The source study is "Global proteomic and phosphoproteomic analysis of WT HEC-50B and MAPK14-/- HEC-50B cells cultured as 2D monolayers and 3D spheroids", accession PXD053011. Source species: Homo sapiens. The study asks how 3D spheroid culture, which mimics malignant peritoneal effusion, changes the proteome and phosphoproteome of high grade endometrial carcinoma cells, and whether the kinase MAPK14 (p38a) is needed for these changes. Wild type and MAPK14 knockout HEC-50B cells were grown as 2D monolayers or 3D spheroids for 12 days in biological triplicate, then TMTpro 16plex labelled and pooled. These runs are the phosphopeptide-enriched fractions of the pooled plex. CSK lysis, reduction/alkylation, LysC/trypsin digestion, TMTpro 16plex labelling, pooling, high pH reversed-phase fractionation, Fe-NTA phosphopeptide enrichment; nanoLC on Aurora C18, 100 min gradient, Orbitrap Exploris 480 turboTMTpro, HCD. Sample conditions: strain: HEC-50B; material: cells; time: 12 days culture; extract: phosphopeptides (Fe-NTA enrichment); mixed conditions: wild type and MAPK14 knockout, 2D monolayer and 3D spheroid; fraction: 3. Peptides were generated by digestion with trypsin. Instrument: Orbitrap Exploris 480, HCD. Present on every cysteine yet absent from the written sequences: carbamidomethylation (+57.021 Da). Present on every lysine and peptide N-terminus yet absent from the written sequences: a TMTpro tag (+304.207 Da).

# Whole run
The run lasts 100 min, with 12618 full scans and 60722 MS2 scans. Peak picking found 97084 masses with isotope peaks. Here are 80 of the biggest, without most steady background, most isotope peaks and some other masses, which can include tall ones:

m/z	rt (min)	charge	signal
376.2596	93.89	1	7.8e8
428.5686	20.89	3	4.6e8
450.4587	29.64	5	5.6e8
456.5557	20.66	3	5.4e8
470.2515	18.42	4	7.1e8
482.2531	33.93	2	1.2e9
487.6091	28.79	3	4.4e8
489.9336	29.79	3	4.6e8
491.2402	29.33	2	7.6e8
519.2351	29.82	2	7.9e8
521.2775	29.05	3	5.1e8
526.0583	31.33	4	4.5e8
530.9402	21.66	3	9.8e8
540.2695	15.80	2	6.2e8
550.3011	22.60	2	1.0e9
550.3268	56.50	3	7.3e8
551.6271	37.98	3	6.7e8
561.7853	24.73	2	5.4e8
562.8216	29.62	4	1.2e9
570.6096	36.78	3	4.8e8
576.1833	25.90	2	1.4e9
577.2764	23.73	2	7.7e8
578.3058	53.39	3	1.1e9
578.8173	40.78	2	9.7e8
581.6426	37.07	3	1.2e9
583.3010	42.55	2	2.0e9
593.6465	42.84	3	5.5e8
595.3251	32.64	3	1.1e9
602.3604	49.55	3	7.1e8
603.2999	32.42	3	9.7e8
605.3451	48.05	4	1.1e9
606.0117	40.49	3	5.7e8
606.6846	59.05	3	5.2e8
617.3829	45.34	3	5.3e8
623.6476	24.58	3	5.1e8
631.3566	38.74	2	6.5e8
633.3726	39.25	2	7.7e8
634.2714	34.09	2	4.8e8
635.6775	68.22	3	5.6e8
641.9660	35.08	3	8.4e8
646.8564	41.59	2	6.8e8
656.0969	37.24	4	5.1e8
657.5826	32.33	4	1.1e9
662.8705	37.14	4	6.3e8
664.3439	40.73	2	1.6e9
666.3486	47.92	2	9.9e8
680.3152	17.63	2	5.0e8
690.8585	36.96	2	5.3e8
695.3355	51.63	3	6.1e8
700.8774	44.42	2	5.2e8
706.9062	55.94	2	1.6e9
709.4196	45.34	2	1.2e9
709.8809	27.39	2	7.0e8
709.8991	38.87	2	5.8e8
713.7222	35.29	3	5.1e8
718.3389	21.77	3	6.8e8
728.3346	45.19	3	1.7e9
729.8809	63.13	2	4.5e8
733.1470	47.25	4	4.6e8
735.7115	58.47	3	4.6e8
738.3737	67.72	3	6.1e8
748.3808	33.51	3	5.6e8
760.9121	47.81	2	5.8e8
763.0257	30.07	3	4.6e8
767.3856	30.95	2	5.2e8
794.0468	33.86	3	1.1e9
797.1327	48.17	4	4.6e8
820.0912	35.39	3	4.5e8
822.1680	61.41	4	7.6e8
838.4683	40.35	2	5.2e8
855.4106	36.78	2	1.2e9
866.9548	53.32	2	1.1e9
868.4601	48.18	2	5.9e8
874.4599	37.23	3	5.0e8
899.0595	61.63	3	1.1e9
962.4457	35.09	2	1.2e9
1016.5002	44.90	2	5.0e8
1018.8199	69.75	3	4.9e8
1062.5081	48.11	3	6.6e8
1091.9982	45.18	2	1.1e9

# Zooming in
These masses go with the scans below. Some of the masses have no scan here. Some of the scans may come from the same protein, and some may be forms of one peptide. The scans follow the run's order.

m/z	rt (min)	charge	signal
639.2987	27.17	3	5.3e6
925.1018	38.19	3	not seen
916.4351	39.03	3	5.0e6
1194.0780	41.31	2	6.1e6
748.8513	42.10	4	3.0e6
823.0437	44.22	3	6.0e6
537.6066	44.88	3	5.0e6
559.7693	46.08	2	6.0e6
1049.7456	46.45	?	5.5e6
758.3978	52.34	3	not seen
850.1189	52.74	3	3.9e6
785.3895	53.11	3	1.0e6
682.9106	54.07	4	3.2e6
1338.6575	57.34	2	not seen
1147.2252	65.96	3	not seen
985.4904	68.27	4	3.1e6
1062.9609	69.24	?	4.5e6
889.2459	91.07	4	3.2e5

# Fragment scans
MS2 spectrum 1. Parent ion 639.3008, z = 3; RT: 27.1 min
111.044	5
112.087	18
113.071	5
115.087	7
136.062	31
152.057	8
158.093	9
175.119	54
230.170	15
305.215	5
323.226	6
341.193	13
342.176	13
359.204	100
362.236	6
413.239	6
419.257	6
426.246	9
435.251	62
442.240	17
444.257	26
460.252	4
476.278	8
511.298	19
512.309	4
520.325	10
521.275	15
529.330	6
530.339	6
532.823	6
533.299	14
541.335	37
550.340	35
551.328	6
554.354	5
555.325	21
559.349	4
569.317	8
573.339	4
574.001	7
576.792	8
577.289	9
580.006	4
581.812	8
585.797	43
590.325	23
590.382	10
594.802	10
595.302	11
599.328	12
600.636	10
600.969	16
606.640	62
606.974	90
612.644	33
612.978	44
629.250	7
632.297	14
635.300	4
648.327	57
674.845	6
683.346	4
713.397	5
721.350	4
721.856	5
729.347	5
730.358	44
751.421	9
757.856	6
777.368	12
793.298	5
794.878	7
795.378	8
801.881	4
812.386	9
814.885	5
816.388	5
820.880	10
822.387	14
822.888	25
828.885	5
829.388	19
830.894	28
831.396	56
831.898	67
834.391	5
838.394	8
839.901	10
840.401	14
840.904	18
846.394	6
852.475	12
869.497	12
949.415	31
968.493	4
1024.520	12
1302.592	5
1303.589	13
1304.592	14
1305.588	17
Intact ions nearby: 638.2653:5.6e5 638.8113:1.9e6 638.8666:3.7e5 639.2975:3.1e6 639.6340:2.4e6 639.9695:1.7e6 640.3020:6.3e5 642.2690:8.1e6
Labelled peaks:
112.087: immonium R-NH3
158.093: y1-NH3
175.119: y1
305.215: whole tag
341.193: y3-H2O
342.176: y3-NH3
359.204: y3
362.236: b1
419.257: b2
435.251: y8-H3PO4^2
442.240: y4-H3PO4
476.278: b3
521.275: y10-H3PO4^2
533.299: b4
555.325: y5-H3PO4
585.797: y11-H3PO4^2
606.640: precursor-H3PO4^3
606.974: precursor-H3PO4^3 isotope
632.297: b11^2
648.327: b5
730.358: b13-H3PO4^2
777.368: b6
816.388: b7-H2O
834.391: b7
869.497: y8-H3PO4
949.415: b8
Call: GGGGDEGDTGRLT[+79.9663]PSR, 98%
Protein: FERM domain-containing protein 4A (FRMD4A, Q9P2Q2)

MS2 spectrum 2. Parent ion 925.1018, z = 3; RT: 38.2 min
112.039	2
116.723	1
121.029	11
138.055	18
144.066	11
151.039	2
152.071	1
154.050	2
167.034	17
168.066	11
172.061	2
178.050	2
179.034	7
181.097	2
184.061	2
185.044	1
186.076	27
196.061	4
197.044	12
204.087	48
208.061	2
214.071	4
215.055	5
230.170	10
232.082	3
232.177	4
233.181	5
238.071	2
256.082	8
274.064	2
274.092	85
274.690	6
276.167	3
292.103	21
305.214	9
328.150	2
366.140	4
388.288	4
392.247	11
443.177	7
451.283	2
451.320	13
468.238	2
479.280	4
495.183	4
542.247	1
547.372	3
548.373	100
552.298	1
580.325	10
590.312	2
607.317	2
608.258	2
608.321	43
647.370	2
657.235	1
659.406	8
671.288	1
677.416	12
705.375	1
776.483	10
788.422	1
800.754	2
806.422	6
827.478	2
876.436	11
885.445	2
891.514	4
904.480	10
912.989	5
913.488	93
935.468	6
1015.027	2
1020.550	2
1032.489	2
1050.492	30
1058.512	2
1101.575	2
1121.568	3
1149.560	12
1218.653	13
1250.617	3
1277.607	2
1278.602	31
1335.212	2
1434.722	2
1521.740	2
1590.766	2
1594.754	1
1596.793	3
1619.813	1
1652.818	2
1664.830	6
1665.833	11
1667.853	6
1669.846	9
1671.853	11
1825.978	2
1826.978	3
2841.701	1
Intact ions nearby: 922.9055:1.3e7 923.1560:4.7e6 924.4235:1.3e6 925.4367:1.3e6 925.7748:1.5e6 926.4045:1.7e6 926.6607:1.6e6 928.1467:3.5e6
Labelled peaks:
138.055: ox HexNAc fragment
144.066: ox HexNAc fragment
168.066: ox HexNAc-2H2O
186.076: ox HexNAc-H2O
204.087: ox HexNAc
274.092: ox NeuAc-H2O
274.690: y2^2
292.103: ox NeuAc
305.214: whole tag
328.150: internal EPT
366.140: ox HexHexNAc
392.247: b1
443.177: internal PTED
451.283: a2
451.320: y1
479.280: b2
542.247: internal PTEDV
548.373: y2
552.298: y7-H2O^2
580.325: a3
590.312: b3-H2O
608.321: b3
657.235: ox HexHexNAcNeuAc
659.406: y3-H2O
671.288: internal PTEDVE
677.416: y3
705.375: b4
776.483: y4
806.422: b5
891.514: y5
913.488: Y0^2
935.468: b6
1015.027: Y1^2
1020.550: y6
1032.489: b7-H2O
1050.492: b7
1121.568: a8
1149.560: b8
1218.653: y8
1278.602: b9
1434.722: y10
1825.978: Y0
1826.978: Y0 isotope
Call: SSEPTEDVEPK with O-linked sugar of composition HexNAc1Hex1NeuAc2 (+947.323 Da); the site is not settled, 90%
Protein: Trans-Golgi network integral membrane protein 2 (TGOLN2, O43493)

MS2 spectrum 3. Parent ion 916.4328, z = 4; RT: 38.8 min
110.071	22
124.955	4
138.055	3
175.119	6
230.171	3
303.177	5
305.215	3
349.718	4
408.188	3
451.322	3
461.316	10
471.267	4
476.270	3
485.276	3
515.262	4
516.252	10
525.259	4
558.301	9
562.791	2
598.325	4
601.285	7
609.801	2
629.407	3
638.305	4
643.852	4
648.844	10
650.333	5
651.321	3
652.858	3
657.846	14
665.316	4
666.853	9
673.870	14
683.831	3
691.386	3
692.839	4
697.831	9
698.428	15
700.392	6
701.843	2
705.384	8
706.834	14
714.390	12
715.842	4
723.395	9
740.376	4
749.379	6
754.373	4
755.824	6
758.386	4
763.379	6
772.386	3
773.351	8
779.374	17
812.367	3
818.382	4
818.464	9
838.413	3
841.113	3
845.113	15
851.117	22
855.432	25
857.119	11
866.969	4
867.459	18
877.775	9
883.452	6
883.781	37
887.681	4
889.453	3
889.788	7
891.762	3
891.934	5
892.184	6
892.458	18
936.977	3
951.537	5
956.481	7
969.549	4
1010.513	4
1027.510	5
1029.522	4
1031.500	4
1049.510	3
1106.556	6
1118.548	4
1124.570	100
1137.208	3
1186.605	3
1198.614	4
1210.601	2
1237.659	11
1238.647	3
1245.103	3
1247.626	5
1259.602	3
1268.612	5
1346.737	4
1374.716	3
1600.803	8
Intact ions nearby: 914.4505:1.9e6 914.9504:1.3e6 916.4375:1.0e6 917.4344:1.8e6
Labelled peaks:
110.071: immonium H
175.119: y1
303.177: y2
305.215: whole tag
515.262: b6^2
601.285: b8^2
650.333: b3
665.316: b9^2
673.870: y8^2
706.834: b10-H2O^2
715.842: b10^2
773.351: b11^2
779.374: b4
818.464: internal QKQE
891.934: precursor-H3PO4^4
892.184: precursor-H3PO4^4 isotope
892.458: b5
936.977: y14-H3PO4^2
1010.513: y15-H3PO4^2
1029.522: b6
1118.548: y17-H3PO4^2
1268.612: y20-H3PO4^2
1346.737: y8
Call: SEEELHGDQTDFGQGSQS[+79.9663]PQKQEEQR, 70%; else SEEELHGDQTDFGQGS[+79.9663]QSPQKQEEQR, 20%
Protein: Protein phosphatase Slingshot homolog 3 (SSH3, Q8TE77)

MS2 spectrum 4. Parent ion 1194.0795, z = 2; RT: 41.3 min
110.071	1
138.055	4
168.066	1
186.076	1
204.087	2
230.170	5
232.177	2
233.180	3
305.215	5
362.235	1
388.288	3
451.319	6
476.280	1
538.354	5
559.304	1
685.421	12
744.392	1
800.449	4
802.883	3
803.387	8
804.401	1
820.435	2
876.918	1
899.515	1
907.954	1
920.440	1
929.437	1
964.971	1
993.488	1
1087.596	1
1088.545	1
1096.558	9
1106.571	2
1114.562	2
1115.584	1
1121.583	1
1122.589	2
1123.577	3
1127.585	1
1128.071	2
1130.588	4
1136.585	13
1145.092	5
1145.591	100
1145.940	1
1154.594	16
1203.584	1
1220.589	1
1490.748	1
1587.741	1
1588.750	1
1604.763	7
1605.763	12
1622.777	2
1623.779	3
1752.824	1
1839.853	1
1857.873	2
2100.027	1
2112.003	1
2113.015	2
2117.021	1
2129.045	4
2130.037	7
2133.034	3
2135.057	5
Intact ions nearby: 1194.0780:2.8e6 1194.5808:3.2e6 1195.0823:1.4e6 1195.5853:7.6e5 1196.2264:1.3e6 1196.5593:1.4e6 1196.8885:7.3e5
Labelled peaks:
305.215: whole tag
362.235: b1
451.319: y1
476.280: b2
538.354: y2
685.421: y3
800.449: y4
802.883: b14-H3PO4^2
803.387: b7-H3PO4
899.515: y5
1087.596: y7
1088.545: b9-H3PO4
1145.092: precursor-H3PO4^2
1604.763: b14-H3PO4
1605.763: b14-H3PO4 isotope
Call: GNGSGGS[+79.9663]RENSTVDFSK, 40%; else GNGS[+79.9663]GGSRENSTVDFSK, 40%; else GNGSGGSRENS[+79.9663]TVDFSK, 10%
Protein: Sodium bicarbonate cotransporter 3 (SLC4A7, Q9Y6M7)

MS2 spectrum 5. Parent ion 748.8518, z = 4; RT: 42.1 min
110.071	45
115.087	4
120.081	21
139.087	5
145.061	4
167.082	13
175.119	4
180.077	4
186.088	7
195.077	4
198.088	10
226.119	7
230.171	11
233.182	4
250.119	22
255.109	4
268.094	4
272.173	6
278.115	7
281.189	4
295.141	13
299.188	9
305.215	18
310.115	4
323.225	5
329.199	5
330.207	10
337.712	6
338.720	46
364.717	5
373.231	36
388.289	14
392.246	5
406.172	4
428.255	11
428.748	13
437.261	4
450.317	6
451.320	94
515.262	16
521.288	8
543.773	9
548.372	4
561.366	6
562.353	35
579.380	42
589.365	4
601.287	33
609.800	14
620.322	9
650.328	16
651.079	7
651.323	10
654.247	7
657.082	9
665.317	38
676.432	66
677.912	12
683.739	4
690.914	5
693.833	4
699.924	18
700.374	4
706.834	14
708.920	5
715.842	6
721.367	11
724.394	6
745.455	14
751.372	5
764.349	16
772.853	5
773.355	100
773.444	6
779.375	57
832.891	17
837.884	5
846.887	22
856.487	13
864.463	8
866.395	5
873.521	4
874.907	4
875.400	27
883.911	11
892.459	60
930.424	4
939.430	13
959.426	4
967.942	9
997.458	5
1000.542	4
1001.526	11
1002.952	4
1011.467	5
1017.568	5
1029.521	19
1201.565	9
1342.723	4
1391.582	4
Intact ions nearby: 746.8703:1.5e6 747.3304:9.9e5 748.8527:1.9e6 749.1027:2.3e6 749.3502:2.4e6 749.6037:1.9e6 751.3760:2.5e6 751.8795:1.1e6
Labelled peaks:
110.071: immonium H
120.081: immonium F
145.061: internal GS
186.088: internal GQ
226.119: internal PQ
305.215: whole tag
310.115: internal HGD
330.207: y3-NH3^2
338.720: y3^2
373.231: y4-H3PO4^2
392.246: b1
437.261: y5-H3PO4^2
451.320: y1
515.262: b6^2
521.288: b2
543.773: b7^2
561.366: y2-H2O
562.353: y2-NH3
579.380: y2
601.287: b8^2
650.328: b3
665.317: b9^2
676.432: y3
706.834: b10-H2O^2
715.842: b10^2
745.455: y4-H3PO4
764.349: b11-H2O^2
772.853: y11-H2O^2
773.355: b11^2
779.375: b4
837.884: b12-H2O^2
846.887: b12^2
864.463: a5
866.395: b13-H2O^2
873.521: y5-H3PO4
875.400: b13^2
892.459: b5
930.424: b14-H2O^2
939.430: b14^2
959.426: b15-NH3^2
967.942: b15^2
1001.526: a6
1017.568: y7-H3PO4
1029.521: b6
1201.565: b8
Call: SEEELHGDQTDFGQGSQS[+79.9663]PQK, 99%
Protein: Protein phosphatase Slingshot homolog 3 (SSH3, Q8TE77)

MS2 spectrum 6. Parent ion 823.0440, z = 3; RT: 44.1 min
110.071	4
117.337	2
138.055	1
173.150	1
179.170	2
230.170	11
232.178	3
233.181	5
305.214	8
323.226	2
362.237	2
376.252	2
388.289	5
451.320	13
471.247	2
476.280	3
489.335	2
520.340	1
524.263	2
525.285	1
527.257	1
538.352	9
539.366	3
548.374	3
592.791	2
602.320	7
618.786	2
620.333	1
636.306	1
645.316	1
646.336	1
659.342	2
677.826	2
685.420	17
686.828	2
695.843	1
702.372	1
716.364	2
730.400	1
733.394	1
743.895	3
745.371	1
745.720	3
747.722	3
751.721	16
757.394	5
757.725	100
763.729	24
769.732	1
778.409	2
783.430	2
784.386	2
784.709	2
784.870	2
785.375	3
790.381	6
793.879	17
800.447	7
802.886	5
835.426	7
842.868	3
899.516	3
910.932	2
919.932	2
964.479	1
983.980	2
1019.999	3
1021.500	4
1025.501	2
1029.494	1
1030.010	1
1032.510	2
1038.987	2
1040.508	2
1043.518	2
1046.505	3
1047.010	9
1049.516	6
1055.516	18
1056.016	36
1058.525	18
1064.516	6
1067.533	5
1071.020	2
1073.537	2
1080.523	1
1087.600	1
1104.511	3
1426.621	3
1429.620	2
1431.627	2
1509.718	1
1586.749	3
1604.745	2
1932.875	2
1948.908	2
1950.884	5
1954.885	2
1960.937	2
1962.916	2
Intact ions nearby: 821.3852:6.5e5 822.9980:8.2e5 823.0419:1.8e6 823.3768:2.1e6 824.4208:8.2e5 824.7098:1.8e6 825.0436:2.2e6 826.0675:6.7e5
Labelled peaks:
305.214: whole tag
362.237: b1
451.320: y1
476.280: b2
520.340: y2-H2O
538.352: y2
602.320: b4-H3PO4
659.342: b5-H3PO4
685.420: y3
716.364: b6-H3PO4
743.895: y10^2
778.409: y11-H3PO4^2
790.381: precursor-H3PO4^3
800.447: y4
835.426: y13-H3PO4^2
842.868: b14-H3PO4^2
899.516: y5
1087.600: y7
Call: GNGS[+79.9663]GGS[+79.9663]RENSTVDFSK, 80%; else GNGS[+79.9663]GGSRENST[+79.9663]VDFSK, 10%
Protein: Sodium bicarbonate cotransporter 3 (SLC4A7, Q9Y6M7)

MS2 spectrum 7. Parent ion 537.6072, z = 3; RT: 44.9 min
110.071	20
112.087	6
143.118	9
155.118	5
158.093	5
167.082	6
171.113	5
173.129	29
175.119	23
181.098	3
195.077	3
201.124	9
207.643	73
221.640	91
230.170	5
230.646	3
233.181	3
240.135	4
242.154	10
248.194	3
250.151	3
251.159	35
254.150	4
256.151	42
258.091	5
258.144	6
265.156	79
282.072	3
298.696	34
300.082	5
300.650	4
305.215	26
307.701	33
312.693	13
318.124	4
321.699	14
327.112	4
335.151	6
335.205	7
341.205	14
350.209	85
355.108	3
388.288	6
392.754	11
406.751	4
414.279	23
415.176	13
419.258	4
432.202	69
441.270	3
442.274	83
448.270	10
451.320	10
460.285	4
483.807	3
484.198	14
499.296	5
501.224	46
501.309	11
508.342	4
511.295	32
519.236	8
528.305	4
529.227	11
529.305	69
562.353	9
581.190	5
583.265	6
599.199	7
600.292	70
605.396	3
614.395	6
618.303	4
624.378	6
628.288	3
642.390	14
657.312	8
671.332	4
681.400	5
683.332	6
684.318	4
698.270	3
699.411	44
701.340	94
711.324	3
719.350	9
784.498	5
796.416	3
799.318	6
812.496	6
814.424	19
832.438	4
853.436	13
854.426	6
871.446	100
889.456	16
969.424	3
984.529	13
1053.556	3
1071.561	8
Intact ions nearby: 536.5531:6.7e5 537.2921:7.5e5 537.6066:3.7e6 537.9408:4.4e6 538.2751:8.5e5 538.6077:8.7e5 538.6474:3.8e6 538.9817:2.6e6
Labelled peaks:
110.071: immonium H
112.087: immonium R-NH3
143.118: internal LG-CO
158.093: y1-NH3
171.113: internal LG
173.129: internal SL-CO
175.119: y1
201.124: internal SL
221.640: b1^2
240.135: internal SLG-H2O
256.151: b2-H2O^2
258.091: internal PC
258.144: internal SLG
265.156: b2^2
300.650: y5-H3PO4^2
305.215: whole tag
312.693: b3-H2O^2
318.124: y2-NH3
321.699: b3^2
335.151: y2
341.205: b4-H2O^2
350.209: b4^2
406.751: b5^2
414.279: a1
415.176: y3-NH3
432.202: y3
442.274: b1
448.270: b6-H2O^2
501.224: y4-H3PO4
501.309: a2
511.295: b2-H2O
529.305: b2
581.190: y4-H2O
599.199: y4
600.292: y5-H3PO4
614.395: a3
624.378: b3-H2O
642.390: b3
681.400: b4-H2O
698.270: y5
699.411: b4
701.340: y6-H3PO4
784.498: a5
799.318: y6
812.496: b5
814.424: y7-H3PO4
871.446: y8-H3PO4
969.424: y8
984.529: y9-H3PO4
1071.561: y10-H3PO4
Call: HSLGLTVS[+79.9663]PCR, 99%
Protein: Uncharacterized protein C14orf93 (C14orf93, Q9H972)

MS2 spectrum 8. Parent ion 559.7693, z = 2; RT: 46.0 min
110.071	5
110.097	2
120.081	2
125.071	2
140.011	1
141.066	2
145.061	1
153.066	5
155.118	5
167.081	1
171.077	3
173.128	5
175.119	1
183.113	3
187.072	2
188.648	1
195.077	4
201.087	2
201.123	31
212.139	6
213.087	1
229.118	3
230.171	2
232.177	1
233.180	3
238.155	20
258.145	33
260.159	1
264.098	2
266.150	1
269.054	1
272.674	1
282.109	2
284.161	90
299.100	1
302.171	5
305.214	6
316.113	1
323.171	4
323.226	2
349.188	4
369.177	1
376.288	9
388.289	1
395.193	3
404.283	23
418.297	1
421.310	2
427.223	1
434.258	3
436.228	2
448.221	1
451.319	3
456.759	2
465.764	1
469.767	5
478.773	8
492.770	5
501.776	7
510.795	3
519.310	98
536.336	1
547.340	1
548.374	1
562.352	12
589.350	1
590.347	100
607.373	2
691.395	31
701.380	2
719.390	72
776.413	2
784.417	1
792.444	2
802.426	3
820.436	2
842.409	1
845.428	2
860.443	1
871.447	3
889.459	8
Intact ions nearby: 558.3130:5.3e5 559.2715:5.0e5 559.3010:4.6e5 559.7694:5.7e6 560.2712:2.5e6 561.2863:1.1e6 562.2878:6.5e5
Labelled peaks:
187.072: internal DA
201.087: internal AE
201.123: y2-H3PO4
269.054: internal TS[+79.9663]
299.100: y2
302.171: y3-H3PO4
305.214: whole tag
316.113: internal DAE
376.288: a1
404.283: b1
519.310: b2
562.352: a3
590.347: b3
691.395: a4
701.380: b4-H2O
719.390: b4
792.444: a5
802.426: b5-H2O
820.436: b5
889.459: b6-H3PO4
Call: VDAETS[+79.9663]L, 99%
Protein: Sodium bicarbonate cotransporter 3 (SLC4A7, Q9Y6M7)

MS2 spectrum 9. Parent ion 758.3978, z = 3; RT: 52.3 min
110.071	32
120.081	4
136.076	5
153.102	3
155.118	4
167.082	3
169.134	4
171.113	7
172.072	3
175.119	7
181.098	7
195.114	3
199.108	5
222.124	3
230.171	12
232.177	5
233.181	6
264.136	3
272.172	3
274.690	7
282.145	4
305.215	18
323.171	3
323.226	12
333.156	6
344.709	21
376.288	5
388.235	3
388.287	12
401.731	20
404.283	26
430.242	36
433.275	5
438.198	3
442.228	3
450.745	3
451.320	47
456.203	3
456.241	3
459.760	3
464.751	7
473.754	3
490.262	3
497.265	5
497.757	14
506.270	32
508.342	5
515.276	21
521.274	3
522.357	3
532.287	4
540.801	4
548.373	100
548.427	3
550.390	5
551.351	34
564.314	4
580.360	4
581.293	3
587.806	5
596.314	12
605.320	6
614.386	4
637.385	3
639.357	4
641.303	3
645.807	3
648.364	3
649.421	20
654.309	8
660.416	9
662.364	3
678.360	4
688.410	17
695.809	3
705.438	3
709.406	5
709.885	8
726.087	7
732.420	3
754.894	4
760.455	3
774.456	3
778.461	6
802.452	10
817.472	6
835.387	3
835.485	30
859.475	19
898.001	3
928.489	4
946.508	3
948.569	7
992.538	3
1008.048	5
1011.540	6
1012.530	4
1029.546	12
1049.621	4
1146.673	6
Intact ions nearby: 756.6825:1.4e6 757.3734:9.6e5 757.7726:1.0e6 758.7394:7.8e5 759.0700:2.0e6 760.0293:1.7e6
Labelled peaks:
110.071: immonium H
120.081: immonium F
171.113: internal LG
172.072: internal NG
181.098: internal PT-H2O
199.108: internal PT
274.690: y2^2
305.215: whole tag
344.709: b3^2
376.288: a1
401.731: b4^2
404.283: b1
430.242: b5^2
451.320: y1
456.203: internal FHNG
464.751: b6-H2O^2
473.754: b6^2
515.276: b7-H3PO4^2
548.373: y2
551.351: b2
649.421: y3
654.309: b9-H2O^2
660.416: a3
688.410: b3
760.455: y4-H2O
774.456: a4
778.461: y4
802.452: b4
817.472: y5-H2O
835.485: y5
859.475: b5
928.489: b6-H2O
946.508: b6
948.569: y6
1029.546: b7-H3PO4
1049.621: y7
1146.673: y8
Call: VFHNGST[+79.9663]PTLGETPK, 90%; else VFHNGS[+79.9663]TPTLGETPK, 10%
Protein: Sodium bicarbonate cotransporter 3 (SLC4A7, Q9Y6M7)

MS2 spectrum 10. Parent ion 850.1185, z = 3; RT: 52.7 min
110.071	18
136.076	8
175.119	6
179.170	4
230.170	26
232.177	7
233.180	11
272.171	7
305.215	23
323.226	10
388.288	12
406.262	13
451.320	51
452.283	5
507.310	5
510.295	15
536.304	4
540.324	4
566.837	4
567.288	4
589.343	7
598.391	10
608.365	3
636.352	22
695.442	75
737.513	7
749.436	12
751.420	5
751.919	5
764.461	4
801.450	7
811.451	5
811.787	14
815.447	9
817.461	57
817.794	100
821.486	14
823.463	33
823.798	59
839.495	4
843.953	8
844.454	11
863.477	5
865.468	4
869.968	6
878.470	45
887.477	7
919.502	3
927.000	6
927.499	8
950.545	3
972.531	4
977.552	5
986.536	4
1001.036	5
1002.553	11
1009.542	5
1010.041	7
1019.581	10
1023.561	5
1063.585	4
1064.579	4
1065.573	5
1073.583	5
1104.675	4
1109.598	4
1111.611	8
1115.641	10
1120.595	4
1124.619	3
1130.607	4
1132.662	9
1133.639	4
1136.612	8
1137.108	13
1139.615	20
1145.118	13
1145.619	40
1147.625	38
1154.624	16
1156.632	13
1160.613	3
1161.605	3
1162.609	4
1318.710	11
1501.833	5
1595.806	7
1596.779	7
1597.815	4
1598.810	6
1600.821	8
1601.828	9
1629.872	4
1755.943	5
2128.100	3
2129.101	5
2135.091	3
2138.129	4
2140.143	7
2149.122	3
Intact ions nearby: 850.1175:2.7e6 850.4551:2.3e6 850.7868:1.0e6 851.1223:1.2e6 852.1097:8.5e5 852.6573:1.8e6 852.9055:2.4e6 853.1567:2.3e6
Labelled peaks:
305.215: whole tag
406.262: b1
451.320: y1
507.310: b2
510.295: b6^2
566.837: b7^2
598.391: y2
636.352: b3
695.442: y3
749.436: b4
751.420: b11^2
751.919: b11^2 isotope
764.461: y4-H3PO4
815.447: b12^2
817.461: precursor-H3PO4^3
817.794: precursor-H3PO4^3 isotope
821.486: y5-H3PO4
843.953: b13^2
844.454: b13^2 isotope
863.477: b5
878.470: b14-H3PO4^2
927.000: b15-H3PO4^2
927.499: b15-H3PO4^2 isotope
972.531: y15-H3PO4^2
1002.553: b6-NH3
1019.581: b6
1063.585: y7-H3PO4
1064.579: y7-H3PO4 isotope
1065.573: y7-H3PO4 2nd isotope
1104.675: a7
1115.641: b7-NH3
1132.662: b7
1318.710: y10-H3PO4
1501.833: b11
1755.943: b14-H3PO4
Call: TTEINRLPSANQGS[+79.9663]PFK, 99%
Protein: N-acetyltransferase ESCO2 (ESCO2, Q56NI9)

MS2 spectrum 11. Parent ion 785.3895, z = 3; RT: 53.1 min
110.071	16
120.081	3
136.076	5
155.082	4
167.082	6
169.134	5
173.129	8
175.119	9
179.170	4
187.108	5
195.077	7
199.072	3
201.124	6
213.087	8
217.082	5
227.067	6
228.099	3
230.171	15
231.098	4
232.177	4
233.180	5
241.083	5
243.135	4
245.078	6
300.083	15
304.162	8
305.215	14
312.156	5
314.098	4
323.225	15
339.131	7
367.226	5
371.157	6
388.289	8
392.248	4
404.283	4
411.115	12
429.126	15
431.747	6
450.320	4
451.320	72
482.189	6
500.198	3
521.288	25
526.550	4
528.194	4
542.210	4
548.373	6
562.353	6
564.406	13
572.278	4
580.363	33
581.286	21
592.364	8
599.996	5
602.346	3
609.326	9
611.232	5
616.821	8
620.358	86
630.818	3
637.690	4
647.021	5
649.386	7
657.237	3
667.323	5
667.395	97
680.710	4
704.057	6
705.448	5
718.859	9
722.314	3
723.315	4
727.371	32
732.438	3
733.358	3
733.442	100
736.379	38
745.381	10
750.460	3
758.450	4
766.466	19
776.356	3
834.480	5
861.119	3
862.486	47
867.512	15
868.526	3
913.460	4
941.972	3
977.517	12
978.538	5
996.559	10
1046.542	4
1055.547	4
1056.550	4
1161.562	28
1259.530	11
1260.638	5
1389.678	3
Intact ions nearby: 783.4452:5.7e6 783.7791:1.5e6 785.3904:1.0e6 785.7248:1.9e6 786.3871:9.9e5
Labelled peaks:
173.129: internal TV-CO
187.108: internal VS
199.072: internal SE-H2O
201.124: internal TV
213.087: internal ET-H2O
217.082: internal SE
227.067: internal ED-H2O
231.098: internal ET
243.135: internal IE
245.078: internal ED
305.215: whole tag
392.248: b1
451.320: y1
521.288: b2
562.353: y2-H2O
580.363: y2
592.364: a3
602.346: b3-H2O
620.358: b3
649.386: y3-H2O
667.395: y3
705.448: a4
733.442: b4
766.466: y4
862.486: b5
867.512: y5
977.517: b6
978.538: y6-H2O
996.559: y6
1046.542: b7-H3PO4
1161.562: b8-H3PO4
1259.530: b8
1260.638: b9-H3PO4
1389.678: b10-H3PO4
Call: SEVIEDS[+79.9663]DVETVSEK, 99%
Protein: N-acetyltransferase ESCO2 (ESCO2, Q56NI9)

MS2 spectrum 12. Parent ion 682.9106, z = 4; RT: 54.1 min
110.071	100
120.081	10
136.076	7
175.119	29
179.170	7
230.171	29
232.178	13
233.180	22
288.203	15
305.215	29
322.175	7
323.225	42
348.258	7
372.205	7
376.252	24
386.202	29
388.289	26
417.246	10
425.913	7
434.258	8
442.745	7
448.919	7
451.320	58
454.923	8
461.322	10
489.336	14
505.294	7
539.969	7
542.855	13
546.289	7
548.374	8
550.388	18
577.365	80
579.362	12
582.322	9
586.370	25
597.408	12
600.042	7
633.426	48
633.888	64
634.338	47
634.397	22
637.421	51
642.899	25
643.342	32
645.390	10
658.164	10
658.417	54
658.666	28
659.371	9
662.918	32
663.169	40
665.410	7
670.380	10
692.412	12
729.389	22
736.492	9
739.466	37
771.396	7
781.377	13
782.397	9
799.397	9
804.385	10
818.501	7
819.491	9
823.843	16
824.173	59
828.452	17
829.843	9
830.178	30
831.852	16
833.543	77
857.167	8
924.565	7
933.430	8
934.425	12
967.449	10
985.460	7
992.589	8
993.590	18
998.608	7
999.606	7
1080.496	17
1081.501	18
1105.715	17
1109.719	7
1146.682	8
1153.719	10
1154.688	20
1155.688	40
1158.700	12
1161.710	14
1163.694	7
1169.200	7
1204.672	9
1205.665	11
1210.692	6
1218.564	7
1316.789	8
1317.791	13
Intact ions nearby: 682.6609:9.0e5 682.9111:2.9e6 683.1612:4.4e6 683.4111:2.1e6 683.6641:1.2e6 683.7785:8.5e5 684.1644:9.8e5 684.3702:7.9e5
Labelled peaks:
136.076: immonium Y
305.215: whole tag
348.258: a1
376.252: b1
451.320: y1
461.322: b3^2
489.336: b2
542.855: b4^2
550.388: y2
577.365: b5-H3PO4^2
633.426: y6^2
637.421: y3
645.390: internal PDK
658.417: precursor-H3PO4^4
658.666: precursor-H3PO4^4 isotope
736.492: y4
739.466: y8^2
833.543: y5
1153.719: b5-H3PO4
Call: ALKYS[+79.9663]PDKPVSVK, 99%
Protein: Sodium bicarbonate cotransporter 3 (SLC4A7, Q9Y6M7)

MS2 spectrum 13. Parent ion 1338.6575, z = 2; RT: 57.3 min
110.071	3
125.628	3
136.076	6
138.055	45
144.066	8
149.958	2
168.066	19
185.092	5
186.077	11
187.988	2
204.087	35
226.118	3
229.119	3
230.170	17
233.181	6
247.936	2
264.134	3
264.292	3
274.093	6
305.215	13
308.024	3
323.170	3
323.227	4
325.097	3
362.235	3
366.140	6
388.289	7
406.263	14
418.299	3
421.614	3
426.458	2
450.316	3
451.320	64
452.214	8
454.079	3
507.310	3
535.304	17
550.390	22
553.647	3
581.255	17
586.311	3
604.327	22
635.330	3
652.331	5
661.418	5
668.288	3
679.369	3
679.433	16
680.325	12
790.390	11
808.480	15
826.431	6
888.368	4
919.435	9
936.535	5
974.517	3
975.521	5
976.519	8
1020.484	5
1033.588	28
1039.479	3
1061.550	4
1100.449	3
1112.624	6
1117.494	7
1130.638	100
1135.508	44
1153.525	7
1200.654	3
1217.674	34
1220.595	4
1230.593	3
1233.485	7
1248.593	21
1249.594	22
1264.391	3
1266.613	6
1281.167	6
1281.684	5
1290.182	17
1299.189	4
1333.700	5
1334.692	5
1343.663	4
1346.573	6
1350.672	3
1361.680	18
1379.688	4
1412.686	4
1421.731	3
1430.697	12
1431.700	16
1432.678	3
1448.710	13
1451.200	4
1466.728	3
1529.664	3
Labelled peaks:
185.092: internal SP
226.118: internal PQ
229.119: internal DL
305.215: whole tag
323.170: internal PPQ
406.263: b1
451.320: y1
452.214: internal PPQE
507.310: a2
535.304: b2
550.390: y2
581.255: internal PPQEE
604.327: b3-H3PO4
661.418: y3-H2O
679.433: y3
680.325: internal PPQEEV
790.390: b5-H3PO4
808.480: y4
888.368: b5
919.435: b6-H3PO4
936.535: y5
1020.484: b7-H3PO4
1033.588: y6
1100.449: b7-H2O
1112.624: y7-H2O
1130.638: y7
1135.508: b8-H3PO4
1200.654: y8-NH3
1217.674: y8
1233.485: b8
1248.593: b9-H3PO4
1249.594: b9-H3PO4 isotope
1346.573: b9
1361.680: b10-H3PO4
1448.710: b11-H3PO4
Call: TES[+79.9663]GEETDLISPPQEEVK, 99%
Protein: Trans-Golgi network integral membrane protein 2 (TGOLN2, O43493)

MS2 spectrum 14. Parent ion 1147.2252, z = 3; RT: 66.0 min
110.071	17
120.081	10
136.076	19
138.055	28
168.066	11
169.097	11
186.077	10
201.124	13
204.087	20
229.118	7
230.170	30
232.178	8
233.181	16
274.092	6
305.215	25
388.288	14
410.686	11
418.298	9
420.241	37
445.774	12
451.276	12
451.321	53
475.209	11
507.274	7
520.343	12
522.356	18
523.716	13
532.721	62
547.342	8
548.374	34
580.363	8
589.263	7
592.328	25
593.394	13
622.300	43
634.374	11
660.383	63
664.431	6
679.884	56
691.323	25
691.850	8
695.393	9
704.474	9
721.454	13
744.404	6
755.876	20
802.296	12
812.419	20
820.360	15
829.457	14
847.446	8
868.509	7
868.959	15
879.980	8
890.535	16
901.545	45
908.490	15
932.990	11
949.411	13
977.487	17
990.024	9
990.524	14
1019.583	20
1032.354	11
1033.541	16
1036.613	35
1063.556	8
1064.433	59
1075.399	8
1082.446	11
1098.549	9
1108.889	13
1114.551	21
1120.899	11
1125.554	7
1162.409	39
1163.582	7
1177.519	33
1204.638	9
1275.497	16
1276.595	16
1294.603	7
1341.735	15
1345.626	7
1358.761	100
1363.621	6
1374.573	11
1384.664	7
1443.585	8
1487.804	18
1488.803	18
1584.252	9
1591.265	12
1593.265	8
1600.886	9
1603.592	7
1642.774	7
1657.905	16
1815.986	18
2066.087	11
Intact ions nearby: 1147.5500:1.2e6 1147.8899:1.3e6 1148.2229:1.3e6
Labelled peaks:
136.076: immonium Y
201.124: internal DL-CO
229.118: internal DL
305.215: whole tag
420.241: b1
445.774: y5^2
451.321: y1
507.274: b2
548.374: y2
622.300: b3
679.884: y9^2
691.323: b4-H3PO4
704.474: y3
744.404: y10^2
820.360: b5-H3PO4
829.457: y12^2
879.980: y13^2
890.535: y5
908.490: y14^2
949.411: b6-H3PO4
990.024: y15^2
990.524: y15^2 isotope
1019.583: y6
1033.541: y16^2
1064.433: b7-H3PO4
1114.551: precursor-H3PO4^3
1162.409: b7
1177.519: b8-H3PO4
1275.497: b8
1276.595: b9-H3PO4
1341.735: y9-NH3
1358.761: y9
1363.621: b10-H3PO4
1374.573: b9
1443.585: b10-H2O
1487.804: y10
1488.803: y10 isotope
1600.886: y11
1657.905: y12
1815.986: y14
2066.087: y16
Call: DSDS[+79.9663]EEDLVSYGTGLEPLEEGERPK, 90%
Protein: G patch domain-containing protein 1 (GPATCH1, Q9BRR8)

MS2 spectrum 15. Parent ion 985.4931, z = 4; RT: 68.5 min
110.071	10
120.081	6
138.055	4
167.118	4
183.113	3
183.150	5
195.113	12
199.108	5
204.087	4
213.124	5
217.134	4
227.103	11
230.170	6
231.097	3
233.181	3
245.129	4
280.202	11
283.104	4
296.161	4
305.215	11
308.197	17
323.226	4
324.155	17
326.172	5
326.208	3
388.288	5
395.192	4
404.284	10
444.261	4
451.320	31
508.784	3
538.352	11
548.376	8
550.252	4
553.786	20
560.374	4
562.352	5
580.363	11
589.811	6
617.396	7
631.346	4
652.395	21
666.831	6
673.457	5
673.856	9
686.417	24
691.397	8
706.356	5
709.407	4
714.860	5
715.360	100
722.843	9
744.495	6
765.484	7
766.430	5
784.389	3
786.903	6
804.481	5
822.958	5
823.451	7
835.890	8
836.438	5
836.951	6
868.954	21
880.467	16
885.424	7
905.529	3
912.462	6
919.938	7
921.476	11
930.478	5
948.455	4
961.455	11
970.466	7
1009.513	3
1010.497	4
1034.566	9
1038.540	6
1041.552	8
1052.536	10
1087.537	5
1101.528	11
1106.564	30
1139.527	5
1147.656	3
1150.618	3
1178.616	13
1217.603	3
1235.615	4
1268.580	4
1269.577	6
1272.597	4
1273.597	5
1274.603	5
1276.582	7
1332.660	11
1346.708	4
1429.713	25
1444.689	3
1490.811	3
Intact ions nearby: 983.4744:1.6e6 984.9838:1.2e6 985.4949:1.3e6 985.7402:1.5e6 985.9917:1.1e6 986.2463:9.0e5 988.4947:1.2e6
Labelled peaks:
110.071: immonium H
120.081: immonium F
167.118: internal PP-CO
195.113: internal PP
199.108: internal TP
217.134: internal PF-CO
227.103: internal PE
245.129: internal PF
305.215: whole tag
308.197: internal PPL
324.155: internal PPE
326.172: internal PEV
395.192: internal PAPE
404.284: b1
451.320: y1
550.252: internal PPEPE
553.786: y8^2
562.352: y2-H2O
580.363: y2
589.811: b9-H3PO4^2
617.396: b4
631.346: internal PPLPPE
666.831: y10^2
673.856: b11-H3PO4^2
686.417: b5-H3PO4
691.397: y3-H2O
706.356: y11-H2O^2
709.407: y3
715.360: y11^2
722.843: b11^2
766.430: y4
784.389: b5
786.903: b13-H3PO4^2
823.451: y5
835.890: b13^2
836.438: b14-H3PO4^2
868.954: y14^2
880.467: y6
885.424: b14^2
919.938: b15-H2O^2
930.478: b16-H3PO4^2
970.466: b16-H2O^2
1009.513: y7
1010.497: b7
1041.552: y17^2
1052.536: b18-H3PO4^2
1101.528: b18^2
1106.564: y8
1139.527: b8
1178.616: b9-H3PO4
1217.603: y9-H2O
1235.615: y9
1276.582: b9
1332.660: y10
1346.708: b11-H3PO4
1429.713: y11
1444.689: b11
Call: VGGVS[+79.9663]PEEHPAPEVSTPFPPLPPEPEGGGEEK via the M+1 peak, 99%
Protein: Protein phosphatase Slingshot homolog 3 (SSH3, Q8TE77)

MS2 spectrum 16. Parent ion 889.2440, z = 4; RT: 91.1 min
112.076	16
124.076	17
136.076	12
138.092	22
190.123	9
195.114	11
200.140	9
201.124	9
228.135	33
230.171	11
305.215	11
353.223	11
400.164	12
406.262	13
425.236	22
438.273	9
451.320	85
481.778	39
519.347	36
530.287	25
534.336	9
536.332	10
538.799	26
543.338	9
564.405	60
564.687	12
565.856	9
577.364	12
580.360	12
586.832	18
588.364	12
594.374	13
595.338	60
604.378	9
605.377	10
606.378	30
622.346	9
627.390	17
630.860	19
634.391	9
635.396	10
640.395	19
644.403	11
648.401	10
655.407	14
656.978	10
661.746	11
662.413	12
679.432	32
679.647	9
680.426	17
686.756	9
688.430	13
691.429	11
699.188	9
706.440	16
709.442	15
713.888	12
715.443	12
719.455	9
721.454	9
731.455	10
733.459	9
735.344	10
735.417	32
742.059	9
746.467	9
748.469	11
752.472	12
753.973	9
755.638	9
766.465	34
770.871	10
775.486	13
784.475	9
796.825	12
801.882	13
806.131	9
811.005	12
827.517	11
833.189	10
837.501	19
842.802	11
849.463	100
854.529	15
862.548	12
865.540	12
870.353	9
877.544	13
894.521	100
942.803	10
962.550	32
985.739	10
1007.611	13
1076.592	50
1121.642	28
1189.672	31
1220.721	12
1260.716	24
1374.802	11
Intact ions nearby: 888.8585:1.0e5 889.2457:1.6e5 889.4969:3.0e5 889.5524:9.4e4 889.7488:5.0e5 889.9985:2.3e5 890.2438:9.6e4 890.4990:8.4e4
Labelled peaks:
200.140: internal NL-CO
201.124: internal IS
228.135: internal NL
305.215: whole tag
406.262: b1
451.320: y1
519.347: b2
564.405: y2
588.364: b3-H2O
606.378: b3
679.432: y3
735.417: b4
766.465: y4
837.501: y5
849.463: b5
894.521: y6
962.550: b6
1007.611: y7
1076.592: b7
1121.642: y8
1189.672: b8
1220.721: y9
1260.716: b9
Call: TISENLNLALNSASAIGCTVVNIGASDLK, 99%
Protein: Plastin-1 (PLS1, Q14651)

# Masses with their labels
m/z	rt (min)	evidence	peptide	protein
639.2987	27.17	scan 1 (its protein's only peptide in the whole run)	GGGGDEGDTGRLT[+79.9663]PSR	FRMD4A (rests on one peptide)
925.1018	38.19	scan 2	SSEPTEDVEPK and O-linked sugar of composition HexNAc1Hex1NeuAc2 (+947.323 Da), position not fixed by the fragments	TGOLN2
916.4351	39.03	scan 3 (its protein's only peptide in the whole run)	SEEELHGDQTDFGQGSQS[+79.9663]PQKQEEQR (site uncertain)	SSH3 (rests on one peptide)
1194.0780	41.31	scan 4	GNGSGGS[+79.9663]RENSTVDFSK (site uncertain)	SLC4A7
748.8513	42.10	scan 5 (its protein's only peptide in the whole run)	SEEELHGDQTDFGQGSQS[+79.9663]PQK	SSH3 (rests on one peptide)
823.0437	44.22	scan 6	GNGS[+79.9663]GGS[+79.9663]RENSTVDFSK (site uncertain)	SLC4A7
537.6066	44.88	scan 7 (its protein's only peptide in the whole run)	HSLGLTVS[+79.9663]PCR	C14orf93 (rests on one peptide)
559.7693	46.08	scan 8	VDAETS[+79.9663]L	SLC4A7
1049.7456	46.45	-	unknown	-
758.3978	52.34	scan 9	VFHNGST[+79.9663]PTLGETPK (site uncertain)	SLC4A7
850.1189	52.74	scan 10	TTEINRLPSANQGS[+79.9663]PFK	ESCO2
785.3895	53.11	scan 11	SEVIEDS[+79.9663]DVETVSEK	ESCO2
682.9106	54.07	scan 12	ALKYS[+79.9663]PDKPVSVK	SLC4A7
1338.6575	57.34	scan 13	TES[+79.9663]GEETDLISPPQEEVK	TGOLN2
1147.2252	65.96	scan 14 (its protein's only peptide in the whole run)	DSDS[+79.9663]EEDLVSYGTGLEPLEEGERPK	GPATCH1 (rests on one peptide)
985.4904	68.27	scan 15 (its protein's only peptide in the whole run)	VGGVS[+79.9663]PEEHPAPEVSTPFPPLPPEPEGGGEEK via the M+1 peak	SSH3 (rests on one peptide)
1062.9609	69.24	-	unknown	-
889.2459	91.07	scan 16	TISENLNLALNSASAIGCTVVNIGASDLK	PLS1

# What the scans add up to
- Scans 2 and 13: 2 peptides of Trans-Golgi network integral membrane protein 2 (TGOLN2, O43493). These scans cover residues 296-324 of its 437 residues.
- Scans 3, 5 and 15: 3 peptides of Protein phosphatase Slingshot homolog 3 (SSH3, Q8TE77). These scans cover residues 70-95 and 480-511 of its 659 residues.
- Scans 4, 6, 8, 9 and 12: 4 peptides of Sodium bicarbonate cotransporter 3 (SLC4A7, Q9Y6M7). These scans cover residues 397-413, 551-565, 1184-1196 and 1208-1214 of its 1214 residues.
- Scans 10 and 11: 2 peptides of N-acetyltransferase ESCO2 (ESCO2, Q56NI9). These scans cover residues 62-78 and 238-252 of its 601 residues.